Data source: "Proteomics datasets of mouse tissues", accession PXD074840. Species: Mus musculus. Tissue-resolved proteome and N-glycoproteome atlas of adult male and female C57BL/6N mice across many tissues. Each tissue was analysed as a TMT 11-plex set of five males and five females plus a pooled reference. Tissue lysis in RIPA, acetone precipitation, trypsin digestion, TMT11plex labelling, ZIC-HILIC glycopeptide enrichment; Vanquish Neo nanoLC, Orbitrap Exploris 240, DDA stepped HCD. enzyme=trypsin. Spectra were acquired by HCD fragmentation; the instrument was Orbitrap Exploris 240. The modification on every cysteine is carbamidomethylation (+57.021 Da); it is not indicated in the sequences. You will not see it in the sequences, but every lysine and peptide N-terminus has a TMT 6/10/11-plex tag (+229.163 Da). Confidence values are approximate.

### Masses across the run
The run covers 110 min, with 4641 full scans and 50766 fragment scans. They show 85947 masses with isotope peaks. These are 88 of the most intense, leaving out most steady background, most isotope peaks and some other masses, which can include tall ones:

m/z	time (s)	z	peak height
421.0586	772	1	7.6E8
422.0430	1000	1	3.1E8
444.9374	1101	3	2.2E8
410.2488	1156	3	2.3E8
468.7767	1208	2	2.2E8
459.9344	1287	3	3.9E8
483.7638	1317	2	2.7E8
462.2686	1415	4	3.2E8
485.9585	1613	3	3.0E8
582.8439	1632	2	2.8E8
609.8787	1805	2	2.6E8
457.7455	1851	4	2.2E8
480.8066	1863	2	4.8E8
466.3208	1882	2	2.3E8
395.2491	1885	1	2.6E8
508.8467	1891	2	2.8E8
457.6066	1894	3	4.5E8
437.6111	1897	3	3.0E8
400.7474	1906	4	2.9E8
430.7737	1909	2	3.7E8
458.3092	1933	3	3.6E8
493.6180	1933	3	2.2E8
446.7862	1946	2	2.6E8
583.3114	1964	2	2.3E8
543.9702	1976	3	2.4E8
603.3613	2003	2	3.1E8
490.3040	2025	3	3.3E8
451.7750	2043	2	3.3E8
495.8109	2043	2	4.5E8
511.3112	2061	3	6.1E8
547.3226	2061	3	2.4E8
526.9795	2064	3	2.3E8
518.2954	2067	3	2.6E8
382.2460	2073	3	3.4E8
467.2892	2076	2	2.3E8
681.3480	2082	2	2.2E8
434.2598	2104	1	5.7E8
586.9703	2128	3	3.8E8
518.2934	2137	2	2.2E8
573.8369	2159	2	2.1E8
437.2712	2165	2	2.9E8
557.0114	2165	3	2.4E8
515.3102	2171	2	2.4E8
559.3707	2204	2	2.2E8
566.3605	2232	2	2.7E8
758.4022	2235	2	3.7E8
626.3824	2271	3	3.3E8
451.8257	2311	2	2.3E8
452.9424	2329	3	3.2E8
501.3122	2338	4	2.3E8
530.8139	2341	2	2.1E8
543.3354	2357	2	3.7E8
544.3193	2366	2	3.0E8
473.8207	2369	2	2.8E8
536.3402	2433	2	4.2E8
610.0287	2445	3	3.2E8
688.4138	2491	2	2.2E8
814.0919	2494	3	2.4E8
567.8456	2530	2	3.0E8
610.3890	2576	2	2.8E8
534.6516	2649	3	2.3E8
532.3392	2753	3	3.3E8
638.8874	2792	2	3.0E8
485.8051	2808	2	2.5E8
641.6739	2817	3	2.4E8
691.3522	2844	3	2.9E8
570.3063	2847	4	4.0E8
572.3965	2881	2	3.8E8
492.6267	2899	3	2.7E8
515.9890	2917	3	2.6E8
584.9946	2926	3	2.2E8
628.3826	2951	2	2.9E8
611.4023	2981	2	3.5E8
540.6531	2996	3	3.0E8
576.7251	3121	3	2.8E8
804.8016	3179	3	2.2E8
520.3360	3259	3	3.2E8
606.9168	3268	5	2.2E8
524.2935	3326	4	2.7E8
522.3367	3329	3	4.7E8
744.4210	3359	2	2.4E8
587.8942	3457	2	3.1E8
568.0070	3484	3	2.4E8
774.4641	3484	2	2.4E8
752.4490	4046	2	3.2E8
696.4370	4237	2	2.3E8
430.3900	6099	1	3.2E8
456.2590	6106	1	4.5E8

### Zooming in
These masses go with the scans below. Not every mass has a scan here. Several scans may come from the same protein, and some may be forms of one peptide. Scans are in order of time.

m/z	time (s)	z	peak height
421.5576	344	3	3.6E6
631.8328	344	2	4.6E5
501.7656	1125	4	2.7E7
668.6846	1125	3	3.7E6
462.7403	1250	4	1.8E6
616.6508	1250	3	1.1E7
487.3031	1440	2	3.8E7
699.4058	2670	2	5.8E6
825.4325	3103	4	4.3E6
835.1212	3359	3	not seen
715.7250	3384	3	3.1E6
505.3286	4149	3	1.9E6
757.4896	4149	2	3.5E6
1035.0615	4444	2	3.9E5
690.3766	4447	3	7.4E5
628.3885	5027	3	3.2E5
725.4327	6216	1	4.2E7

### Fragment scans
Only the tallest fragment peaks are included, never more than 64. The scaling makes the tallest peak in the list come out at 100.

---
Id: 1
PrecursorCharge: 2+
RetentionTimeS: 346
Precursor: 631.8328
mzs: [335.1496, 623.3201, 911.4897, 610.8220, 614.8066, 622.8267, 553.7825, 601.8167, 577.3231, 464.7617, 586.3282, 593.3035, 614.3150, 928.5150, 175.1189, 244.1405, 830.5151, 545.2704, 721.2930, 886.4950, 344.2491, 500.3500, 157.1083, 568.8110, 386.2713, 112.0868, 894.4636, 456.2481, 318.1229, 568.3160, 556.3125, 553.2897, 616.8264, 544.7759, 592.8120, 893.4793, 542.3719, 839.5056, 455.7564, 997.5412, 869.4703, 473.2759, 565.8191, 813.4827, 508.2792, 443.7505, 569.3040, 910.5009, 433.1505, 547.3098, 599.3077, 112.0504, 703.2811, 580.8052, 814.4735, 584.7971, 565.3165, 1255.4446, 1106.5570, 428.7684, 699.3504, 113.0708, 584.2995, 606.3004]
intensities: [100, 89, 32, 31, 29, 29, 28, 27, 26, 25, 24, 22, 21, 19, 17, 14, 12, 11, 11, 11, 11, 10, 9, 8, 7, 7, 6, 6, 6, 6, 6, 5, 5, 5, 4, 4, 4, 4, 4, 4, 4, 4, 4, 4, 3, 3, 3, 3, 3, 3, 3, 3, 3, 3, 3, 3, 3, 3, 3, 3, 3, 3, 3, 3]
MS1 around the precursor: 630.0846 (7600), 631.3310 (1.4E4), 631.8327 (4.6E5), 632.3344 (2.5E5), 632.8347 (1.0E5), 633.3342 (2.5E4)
Leading candidate: RRPSSDCR, fairly confident
Peaks accounted for:
175.12,y1
335.15,y2
721.29,y6
386.27,b1
542.37,b2
813.48,b5
928.52,b6
464.76,b6^2+
544.78,b7^2+
157.11,y1-H2O
318.12,y2-NH3
433.15,y3-NH3
703.28,y6-H2O
910.50,b6-H2O
911.49,b6-NH3
455.76,b6-H2O^2+
456.25,b6-NH3^2+
622.83,p-H2O^2+
623.32,p-NH3^2+
112.09,R-NH3 immonium

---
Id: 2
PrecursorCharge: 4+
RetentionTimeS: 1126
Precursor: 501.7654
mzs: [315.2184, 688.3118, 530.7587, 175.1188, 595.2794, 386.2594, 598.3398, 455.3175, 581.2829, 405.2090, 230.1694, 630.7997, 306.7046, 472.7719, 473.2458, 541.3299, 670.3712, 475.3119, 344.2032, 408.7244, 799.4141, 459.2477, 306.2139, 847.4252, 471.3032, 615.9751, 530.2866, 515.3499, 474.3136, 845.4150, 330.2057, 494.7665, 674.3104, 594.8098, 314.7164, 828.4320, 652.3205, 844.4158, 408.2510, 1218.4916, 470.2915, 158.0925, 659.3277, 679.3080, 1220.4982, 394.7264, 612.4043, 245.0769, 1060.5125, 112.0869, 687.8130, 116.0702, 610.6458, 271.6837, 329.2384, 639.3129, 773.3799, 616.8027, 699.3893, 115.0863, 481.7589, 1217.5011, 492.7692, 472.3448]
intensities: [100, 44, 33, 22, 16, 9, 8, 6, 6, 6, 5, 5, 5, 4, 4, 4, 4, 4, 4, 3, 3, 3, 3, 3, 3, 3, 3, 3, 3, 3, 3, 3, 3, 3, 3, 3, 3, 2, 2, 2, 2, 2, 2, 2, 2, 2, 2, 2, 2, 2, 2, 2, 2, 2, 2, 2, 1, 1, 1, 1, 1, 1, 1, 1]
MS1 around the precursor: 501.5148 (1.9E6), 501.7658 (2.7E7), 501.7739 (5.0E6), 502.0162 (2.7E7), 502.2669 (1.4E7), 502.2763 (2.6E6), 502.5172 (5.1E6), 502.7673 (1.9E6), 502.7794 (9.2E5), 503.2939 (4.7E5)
Leading candidate: RTAEEEDEADPKR, confident
Peaks accounted for:
175.12,y1
315.22,y3^2+
408.25,y5^2+
472.77,y6^2+
530.29,y7^2+
594.81,y8^2+
659.33,y9^2+
344.20,b4^2+
408.72,b5^2+
473.25,b6^2+
1060.51,b7
530.76,b7^2+
595.28,b8^2+
630.80,b9^2+
688.31,b10^2+
610.65,b12^3+
158.09,y1-NH3
515.35,y2-NH3
612.40,y3-NH3
306.70,y3-NH3^2+
470.29,b2-NH3
541.33,b3-NH3
670.37,b4-NH3
799.41,b5-NH3
679.31,b10-H2O^2+
245.08,ED internal
455.32,PK internal
112.09,R-NH3 immonium
230.17,intact tag

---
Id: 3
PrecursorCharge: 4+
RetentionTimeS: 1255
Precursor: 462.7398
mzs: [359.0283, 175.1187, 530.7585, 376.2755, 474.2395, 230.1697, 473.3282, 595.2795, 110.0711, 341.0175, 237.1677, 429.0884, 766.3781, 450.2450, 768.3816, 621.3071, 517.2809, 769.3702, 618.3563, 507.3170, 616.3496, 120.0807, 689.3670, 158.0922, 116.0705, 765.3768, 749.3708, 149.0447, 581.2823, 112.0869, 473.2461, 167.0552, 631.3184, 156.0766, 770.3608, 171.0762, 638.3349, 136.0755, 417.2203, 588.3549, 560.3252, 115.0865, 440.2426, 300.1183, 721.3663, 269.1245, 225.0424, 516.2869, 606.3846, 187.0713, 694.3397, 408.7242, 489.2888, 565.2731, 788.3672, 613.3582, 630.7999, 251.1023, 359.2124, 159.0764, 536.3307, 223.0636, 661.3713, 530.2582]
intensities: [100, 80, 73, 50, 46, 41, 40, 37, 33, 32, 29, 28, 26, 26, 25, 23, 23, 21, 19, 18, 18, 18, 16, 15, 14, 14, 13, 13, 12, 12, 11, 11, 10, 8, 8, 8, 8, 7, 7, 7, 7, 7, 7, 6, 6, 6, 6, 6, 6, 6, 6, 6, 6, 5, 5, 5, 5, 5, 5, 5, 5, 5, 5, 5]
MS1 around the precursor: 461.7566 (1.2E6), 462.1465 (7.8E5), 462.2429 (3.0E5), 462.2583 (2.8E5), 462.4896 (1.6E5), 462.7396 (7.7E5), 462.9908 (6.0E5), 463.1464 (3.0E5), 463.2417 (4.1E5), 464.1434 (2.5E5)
Compared with scan 2, this peptide measures about 156.10 Da lighter. Shared peaks include scan 2's b5^2+, b6^2+, b7^2+, b8^2+ and b9^2+. Shifted by that mass, divided by the ion's charge: that scan's y3^2+ to 237.17 (y2^2+ here), y9^2+ to 581.28 (y8^2+ here).
Leading candidate: RTAEEEDEADPK, confident
Peaks accounted for:
376.28,y1
473.33,y2
237.17,y2^2+
588.35,y3
581.28,y8^2+
408.72,b5^2+
473.25,b6^2+
530.76,b7^2+
595.28,b8^2+
630.80,b9^2+
112.09,R-NH3 immonium
230.17,intact tag

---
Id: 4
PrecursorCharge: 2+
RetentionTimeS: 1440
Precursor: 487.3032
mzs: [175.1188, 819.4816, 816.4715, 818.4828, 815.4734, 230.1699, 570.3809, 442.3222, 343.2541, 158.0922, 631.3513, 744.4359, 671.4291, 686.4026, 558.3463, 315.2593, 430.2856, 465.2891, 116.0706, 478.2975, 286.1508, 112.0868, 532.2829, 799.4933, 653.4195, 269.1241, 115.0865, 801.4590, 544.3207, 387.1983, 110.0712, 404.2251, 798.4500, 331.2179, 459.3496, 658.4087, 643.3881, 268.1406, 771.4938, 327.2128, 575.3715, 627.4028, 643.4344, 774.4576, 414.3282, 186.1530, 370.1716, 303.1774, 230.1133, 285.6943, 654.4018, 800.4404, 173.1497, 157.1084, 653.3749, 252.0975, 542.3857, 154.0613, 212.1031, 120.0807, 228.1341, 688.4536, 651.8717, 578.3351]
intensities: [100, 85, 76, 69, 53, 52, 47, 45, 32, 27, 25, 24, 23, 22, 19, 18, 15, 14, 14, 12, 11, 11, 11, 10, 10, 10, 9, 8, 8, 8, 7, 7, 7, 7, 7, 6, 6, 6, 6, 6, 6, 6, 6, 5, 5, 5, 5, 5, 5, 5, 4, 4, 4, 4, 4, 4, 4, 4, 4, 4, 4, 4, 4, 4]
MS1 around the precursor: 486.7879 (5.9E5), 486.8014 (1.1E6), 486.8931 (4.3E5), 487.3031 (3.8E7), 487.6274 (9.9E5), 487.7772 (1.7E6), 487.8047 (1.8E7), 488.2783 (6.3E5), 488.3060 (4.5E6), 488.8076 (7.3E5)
Leading candidate: IGSAIQR, leaning; else ISGAIQR, doubtful
Peaks accounted for (best match):
175.12,y1
303.18,y2
631.35,y6
343.25,b1
558.35,b4
671.43,b5
799.49,b6
157.11,y1-H2O
158.09,y1-NH3
286.15,y2-NH3
653.42,b5-H2O
315.26,a1
643.43,a5
771.49,a6
478.30,p-H2O^2+
112.09,R-NH3 immonium
230.17,intact tag

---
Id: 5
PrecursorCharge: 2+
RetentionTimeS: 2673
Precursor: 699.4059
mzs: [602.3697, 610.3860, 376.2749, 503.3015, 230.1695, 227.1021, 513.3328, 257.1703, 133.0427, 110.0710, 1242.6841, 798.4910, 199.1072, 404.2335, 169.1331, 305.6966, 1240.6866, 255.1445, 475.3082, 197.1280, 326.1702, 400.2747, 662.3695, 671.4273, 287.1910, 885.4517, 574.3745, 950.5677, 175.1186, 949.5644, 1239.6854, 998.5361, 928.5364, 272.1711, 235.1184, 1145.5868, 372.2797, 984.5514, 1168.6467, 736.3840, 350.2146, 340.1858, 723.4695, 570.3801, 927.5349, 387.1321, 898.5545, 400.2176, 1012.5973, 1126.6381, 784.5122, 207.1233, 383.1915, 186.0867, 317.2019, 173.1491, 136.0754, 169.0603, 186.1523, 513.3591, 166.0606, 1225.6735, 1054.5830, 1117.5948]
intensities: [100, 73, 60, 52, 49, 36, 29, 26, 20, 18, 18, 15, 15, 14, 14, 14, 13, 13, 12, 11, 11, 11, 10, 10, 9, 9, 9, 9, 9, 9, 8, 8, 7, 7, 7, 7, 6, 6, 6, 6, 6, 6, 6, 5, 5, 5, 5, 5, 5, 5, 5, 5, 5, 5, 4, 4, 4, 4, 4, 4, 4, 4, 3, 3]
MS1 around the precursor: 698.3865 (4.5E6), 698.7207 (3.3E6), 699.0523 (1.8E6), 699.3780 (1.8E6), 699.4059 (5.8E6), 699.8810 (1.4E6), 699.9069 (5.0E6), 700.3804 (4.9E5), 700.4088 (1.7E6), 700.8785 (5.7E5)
Leading candidate: GLLGTLNNNPR, fairly confident
Peaks accounted for:
175.12,y1
272.17,y2
885.45,y8
998.54,y9
287.19,b1
400.27,b2
513.36,b3
570.38,b4
671.43,b5
784.51,b6
898.55,b7
1012.60,b8
1126.64,b9
255.14,y2-NH3
372.28,a2
230.17,intact tag
Likely also present: SSVVPVEGCPELPHK [z=3] - y1 376.27, b2 404.23, b3 503.30, y2 513.33, b4 602.37, y3 610.39, y4 723.47, b6 798.49, b7 927.53, y6 949.56, b8 984.55

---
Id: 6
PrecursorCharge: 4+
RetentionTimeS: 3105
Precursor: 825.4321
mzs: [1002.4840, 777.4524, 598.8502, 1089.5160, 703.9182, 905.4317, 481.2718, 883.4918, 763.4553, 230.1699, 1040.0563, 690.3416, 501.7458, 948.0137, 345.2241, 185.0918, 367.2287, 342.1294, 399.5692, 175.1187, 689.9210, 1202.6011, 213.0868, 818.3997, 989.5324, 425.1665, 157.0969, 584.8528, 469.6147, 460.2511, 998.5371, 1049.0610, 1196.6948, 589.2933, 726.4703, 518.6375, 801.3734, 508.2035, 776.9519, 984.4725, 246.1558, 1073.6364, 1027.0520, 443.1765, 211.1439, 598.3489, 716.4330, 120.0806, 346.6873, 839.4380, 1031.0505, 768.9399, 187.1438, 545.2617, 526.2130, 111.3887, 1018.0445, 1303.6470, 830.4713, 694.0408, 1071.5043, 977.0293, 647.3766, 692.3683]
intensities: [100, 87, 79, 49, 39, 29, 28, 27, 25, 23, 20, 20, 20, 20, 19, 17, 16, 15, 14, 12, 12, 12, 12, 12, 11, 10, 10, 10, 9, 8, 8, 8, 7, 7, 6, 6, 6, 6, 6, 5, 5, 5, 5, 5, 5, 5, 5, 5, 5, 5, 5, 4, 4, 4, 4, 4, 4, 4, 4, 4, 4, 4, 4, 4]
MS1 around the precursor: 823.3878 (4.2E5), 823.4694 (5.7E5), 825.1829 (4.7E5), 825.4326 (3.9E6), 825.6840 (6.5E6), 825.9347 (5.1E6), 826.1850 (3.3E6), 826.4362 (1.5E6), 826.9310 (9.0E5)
Leading candidate: HNPNFKPLFPDETTLSPSQTEDVAR, confident
Peaks accounted for:
175.12,y1
246.16,y2
345.22,y3
460.25,y4
589.29,y5
690.34,y6
818.40,y7
905.43,y8
1002.48,y9
501.75,y9^2+
1089.52,y10
545.26,y10^2+
1202.60,y11
1303.65,y12
367.23,b1
481.27,b2
692.37,b4
346.69,b4^2+
839.44,b5
1196.69,b6
598.85,b6^2+
399.57,b6^3+
647.38,b7^2+
703.92,b8^2+
469.61,b8^3+
777.45,b9^2+
518.64,b9^3+
883.49,b11^2+
948.01,b12^2+
998.54,b13^2+
1049.06,b14^2+
801.37,y7-NH3
984.47,y9-H2O
1071.50,y10-H2O
768.94,b9-NH3^2+
989.53,b13-H2O^2+
1040.06,b14-H2O^2+
157.10,SP-CO internal
185.09,SP internal
211.14,PL internal
213.09,PD internal
342.13,PDE internal
443.18,PDET internal
716.43,PNFK internal
120.08,F immonium
230.17,intact tag

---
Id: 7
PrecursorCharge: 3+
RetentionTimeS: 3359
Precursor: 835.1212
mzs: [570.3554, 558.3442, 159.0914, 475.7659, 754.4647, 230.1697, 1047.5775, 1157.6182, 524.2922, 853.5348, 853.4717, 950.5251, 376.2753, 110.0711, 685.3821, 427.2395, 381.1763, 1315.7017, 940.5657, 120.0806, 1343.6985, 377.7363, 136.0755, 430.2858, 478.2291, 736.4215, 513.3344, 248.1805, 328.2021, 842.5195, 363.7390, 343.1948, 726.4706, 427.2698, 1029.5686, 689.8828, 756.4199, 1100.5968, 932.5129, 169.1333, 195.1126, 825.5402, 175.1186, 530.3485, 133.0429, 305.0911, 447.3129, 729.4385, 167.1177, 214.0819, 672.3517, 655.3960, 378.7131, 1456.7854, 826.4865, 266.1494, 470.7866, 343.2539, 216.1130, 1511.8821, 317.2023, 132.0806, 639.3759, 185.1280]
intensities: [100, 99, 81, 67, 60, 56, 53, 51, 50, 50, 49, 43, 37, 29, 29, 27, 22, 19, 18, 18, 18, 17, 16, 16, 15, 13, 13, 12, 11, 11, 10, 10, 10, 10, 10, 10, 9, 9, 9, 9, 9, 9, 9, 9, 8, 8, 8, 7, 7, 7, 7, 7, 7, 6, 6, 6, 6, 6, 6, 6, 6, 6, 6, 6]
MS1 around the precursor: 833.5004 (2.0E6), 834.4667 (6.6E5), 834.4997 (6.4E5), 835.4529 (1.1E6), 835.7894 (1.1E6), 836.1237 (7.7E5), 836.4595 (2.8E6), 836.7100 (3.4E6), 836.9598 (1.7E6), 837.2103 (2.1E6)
Leading candidate: SLQPVVSCGWLPPPAN(deam)GHK, confident
Peaks accounted for:
376.28,y1
513.33,y2
570.36,y3
685.38,y4
343.19,y4^2+
756.42,y5
378.71,y5^2+
853.47,y6
427.24,y6^2+
950.53,y7
475.77,y7^2+
1047.58,y8
524.29,y8^2+
317.20,b1
430.29,b2
558.34,b3
655.40,b4
754.46,b5
853.53,b6
940.57,b7
1100.60,b8
1157.62,b9
1343.70,b10
1456.79,b11
530.35,a3
726.47,a5
825.54,a6
1315.70,a10
167.12,PP-CO internal
195.11,PP internal
266.15,PPA internal
305.09,SCG internal
381.18,PPAN(deam) internal
478.23,PPPAN(deam) internal
110.07,H immonium
133.04,C(cam) immonium
159.09,W immonium
230.17,intact tag

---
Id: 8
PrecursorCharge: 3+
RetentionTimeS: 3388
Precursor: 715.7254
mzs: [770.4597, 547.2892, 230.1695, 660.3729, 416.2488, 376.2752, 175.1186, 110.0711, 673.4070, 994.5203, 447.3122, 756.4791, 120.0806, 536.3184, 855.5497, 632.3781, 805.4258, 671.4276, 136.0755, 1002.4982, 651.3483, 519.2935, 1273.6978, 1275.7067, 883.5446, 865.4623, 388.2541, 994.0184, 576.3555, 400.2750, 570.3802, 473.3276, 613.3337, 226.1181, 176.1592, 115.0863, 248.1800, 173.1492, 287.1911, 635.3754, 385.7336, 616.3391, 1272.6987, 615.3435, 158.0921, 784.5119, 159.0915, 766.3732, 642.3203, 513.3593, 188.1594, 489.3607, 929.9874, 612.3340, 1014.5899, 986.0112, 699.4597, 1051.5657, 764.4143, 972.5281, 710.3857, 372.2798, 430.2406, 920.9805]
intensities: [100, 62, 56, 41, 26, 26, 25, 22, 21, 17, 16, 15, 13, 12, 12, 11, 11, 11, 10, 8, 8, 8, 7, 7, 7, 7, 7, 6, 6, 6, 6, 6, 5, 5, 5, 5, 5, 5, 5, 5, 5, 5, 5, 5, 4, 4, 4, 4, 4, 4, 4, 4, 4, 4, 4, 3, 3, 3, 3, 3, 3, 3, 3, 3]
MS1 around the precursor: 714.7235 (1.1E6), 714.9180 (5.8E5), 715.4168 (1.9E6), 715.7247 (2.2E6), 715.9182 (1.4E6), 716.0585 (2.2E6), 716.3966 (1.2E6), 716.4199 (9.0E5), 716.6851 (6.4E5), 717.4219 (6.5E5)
Relative to scan 5, this peptide measures about 747.36 Da heavier. Shared peaks include that scan's b1, b2, b3, b4, b5, b6 and y1.
Leading candidate: GLLGTLNNNPRDDFTLR, confident
Peaks accounted for:
175.12,y1
536.32,y4
651.35,y5
766.37,y6
929.99,y16^2+
287.19,b1
400.28,b2
513.36,b3
570.38,b4
671.43,b5
784.51,b6
805.43,b13^2+
158.09,y1-NH3
519.29,y4-NH3
1002.50,y8-NH3
372.28,a2
120.08,F immonium
230.17,intact tag
Likely also present: WMIPPEAK [z=2] - y1 376.28, y2 447.31, b2 547.29, y3 576.36, b3 660.37, y4 673.41, y5 770.46, y6 883.54, y7 1014.59

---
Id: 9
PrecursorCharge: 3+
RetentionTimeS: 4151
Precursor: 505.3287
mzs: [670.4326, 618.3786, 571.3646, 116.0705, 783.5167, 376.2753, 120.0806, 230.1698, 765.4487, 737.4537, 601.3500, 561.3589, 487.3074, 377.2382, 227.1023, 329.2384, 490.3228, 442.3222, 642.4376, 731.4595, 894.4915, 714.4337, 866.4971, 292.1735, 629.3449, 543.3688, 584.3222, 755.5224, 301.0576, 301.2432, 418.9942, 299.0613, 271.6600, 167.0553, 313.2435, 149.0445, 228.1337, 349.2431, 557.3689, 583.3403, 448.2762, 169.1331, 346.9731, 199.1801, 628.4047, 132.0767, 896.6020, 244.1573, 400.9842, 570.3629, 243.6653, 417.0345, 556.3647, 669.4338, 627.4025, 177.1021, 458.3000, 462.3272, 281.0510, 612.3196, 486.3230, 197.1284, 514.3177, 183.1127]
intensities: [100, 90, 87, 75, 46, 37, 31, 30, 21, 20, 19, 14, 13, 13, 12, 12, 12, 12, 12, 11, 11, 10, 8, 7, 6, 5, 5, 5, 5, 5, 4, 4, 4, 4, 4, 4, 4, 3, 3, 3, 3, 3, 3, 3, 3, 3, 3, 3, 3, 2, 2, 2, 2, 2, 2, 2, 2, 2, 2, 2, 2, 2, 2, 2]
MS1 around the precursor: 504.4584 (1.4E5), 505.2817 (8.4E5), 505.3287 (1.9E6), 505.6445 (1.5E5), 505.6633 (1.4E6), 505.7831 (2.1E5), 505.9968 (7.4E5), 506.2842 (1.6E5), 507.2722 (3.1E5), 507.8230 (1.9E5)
Leading candidate: VLEVLLNQK, confident
Peaks accounted for:
376.28,y1
618.38,y3
731.46,y4
329.24,b1
442.32,b2
571.36,b3
670.43,b4
783.52,b5
896.60,b6
486.32,y2-H2O
487.31,y2-NH3
244.16,y2-NH3^2+
601.35,y3-NH3
714.43,y4-NH3
301.24,a1
543.37,a3
642.44,a4
755.52,a5
228.13,LN internal
230.17,intact tag

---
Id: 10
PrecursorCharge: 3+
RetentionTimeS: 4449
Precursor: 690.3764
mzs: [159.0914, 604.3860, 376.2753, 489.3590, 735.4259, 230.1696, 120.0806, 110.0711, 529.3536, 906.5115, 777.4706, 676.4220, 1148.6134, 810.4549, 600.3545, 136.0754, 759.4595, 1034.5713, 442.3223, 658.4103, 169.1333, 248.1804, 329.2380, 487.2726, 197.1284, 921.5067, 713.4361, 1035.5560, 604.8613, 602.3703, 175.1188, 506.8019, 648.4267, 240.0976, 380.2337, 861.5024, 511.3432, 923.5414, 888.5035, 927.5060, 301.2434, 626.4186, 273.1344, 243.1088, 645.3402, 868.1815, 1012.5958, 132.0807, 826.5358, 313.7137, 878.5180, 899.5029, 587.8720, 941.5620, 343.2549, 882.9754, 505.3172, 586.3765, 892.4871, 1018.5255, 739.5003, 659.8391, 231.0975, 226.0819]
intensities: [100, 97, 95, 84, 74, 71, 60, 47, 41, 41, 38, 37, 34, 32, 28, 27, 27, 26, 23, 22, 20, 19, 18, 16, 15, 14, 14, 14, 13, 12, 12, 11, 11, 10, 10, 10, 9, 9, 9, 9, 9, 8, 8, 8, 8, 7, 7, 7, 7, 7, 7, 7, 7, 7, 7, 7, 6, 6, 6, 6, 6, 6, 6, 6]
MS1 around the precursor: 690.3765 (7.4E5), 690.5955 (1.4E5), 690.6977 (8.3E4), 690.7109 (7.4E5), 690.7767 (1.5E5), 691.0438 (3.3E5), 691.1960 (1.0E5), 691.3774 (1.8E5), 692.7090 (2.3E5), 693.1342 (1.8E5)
Leading candidate: VLSFTEQNWMDLK, confident
Peaks accounted for:
376.28,y1
489.36,y2
604.39,y3
735.43,y4
921.51,y5
1035.56,y6
329.24,b1
442.32,b2
529.35,b3
676.42,b4
777.47,b5
906.51,b6
1034.57,b7
1148.61,b8
586.38,y3-H2O
1018.53,y6-NH3
511.34,b3-H2O
658.41,b4-H2O
759.46,b5-H2O
888.50,b6-H2O
301.24,a1
648.43,a4
878.52,a6
231.10,TE internal
243.11,QN internal
120.08,F immonium
159.09,W immonium
230.17,intact tag

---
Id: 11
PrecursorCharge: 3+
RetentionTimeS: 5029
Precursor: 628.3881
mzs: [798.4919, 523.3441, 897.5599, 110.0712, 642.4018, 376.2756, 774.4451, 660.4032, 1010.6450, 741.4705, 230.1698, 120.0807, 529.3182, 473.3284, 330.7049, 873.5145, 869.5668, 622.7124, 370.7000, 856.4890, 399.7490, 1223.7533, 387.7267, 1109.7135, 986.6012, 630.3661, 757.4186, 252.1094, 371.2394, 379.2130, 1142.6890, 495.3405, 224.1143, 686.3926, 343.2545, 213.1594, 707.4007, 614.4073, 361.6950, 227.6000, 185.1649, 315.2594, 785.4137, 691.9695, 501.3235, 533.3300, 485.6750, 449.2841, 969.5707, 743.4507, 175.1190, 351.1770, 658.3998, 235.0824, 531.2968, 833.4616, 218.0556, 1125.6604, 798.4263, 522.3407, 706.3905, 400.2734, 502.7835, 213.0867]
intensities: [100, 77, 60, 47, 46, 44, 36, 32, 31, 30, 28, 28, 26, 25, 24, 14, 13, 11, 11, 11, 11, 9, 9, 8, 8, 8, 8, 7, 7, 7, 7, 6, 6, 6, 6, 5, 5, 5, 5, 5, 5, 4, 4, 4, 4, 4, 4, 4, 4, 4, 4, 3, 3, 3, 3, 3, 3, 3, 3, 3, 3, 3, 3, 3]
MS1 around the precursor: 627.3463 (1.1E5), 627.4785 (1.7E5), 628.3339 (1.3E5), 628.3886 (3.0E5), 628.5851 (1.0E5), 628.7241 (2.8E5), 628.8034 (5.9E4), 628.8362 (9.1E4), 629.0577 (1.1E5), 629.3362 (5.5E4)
Leading candidate: IGELVGVLVNHFK, confident
Peaks accounted for:
376.28,y1
523.34,y2
660.40,y3
330.70,y3^2+
774.45,y4
387.73,y4^2+
873.51,y5
986.60,y6
1142.69,y8
343.25,b1
400.27,b2
529.32,b3
642.40,b4
741.47,b5
798.49,b6
897.56,b7
1010.65,b8
1109.71,b9
1223.75,b10
757.42,y4-NH3
379.21,y4-NH3^2+
856.49,y5-NH3
969.57,y6-NH3
1125.66,y8-NH3
315.26,a1
501.32,a3
614.41,a4
869.57,a7
622.71,p-NH3^3+
185.16,LV-CO internal
213.16,LV internal
224.11,NH-CO internal
252.11,NH internal
351.18,VNH internal
110.07,H immonium
120.08,F immonium
230.17,intact tag

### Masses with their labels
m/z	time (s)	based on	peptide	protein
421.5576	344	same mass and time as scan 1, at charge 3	RRPSSDCR	Susd2
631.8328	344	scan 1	RRPSSDCR	Susd2
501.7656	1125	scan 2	RTAEEEDEADPKR	Ptms
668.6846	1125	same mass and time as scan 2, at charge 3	RTAEEEDEADPKR	Ptms
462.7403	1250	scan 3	RTAEEEDEADPK	Ptms
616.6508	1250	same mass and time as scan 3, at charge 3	RTAEEEDEADPK	Ptms
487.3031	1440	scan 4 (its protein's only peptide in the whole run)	IGSAIQR (uncertain)	Crbn, if the peptide is right (rests on one peptide)
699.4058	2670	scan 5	GLLGTLNNNPR	Susd2
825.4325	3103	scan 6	HNPNFKPLFPDETTLSPSQTEDVAR	Susd2
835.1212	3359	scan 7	SLQPVVSCGWLPPPAN(deam)GHK	Susd2
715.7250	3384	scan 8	GLLGTLNNNPRDDFTLR	Susd2
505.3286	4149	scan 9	VLEVLLNQK	Susd2
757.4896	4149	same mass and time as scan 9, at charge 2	VLEVLLNQK	Susd2
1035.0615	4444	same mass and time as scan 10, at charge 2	VLSFTEQNWMDLK	Susd2
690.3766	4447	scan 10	VLSFTEQNWMDLK	Susd2
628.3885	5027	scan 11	IGELVGVLVNHFK	Myo1d
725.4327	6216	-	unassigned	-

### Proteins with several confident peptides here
- Scans 1, 5, 6, 7, 8, 9 and 10: 7 peptides of Sushi domain-containing protein 2 (Susd2, Q9DBX3). These scans cover residues 429-436, 523-544, 591-607, 654-678 and 715-733 of its 820 residues.
- Scans 2 and 3: 2 peptides of Ptms protein (Ptms, Q66JR8). These scans cover residues 190-202 of its 211 residues.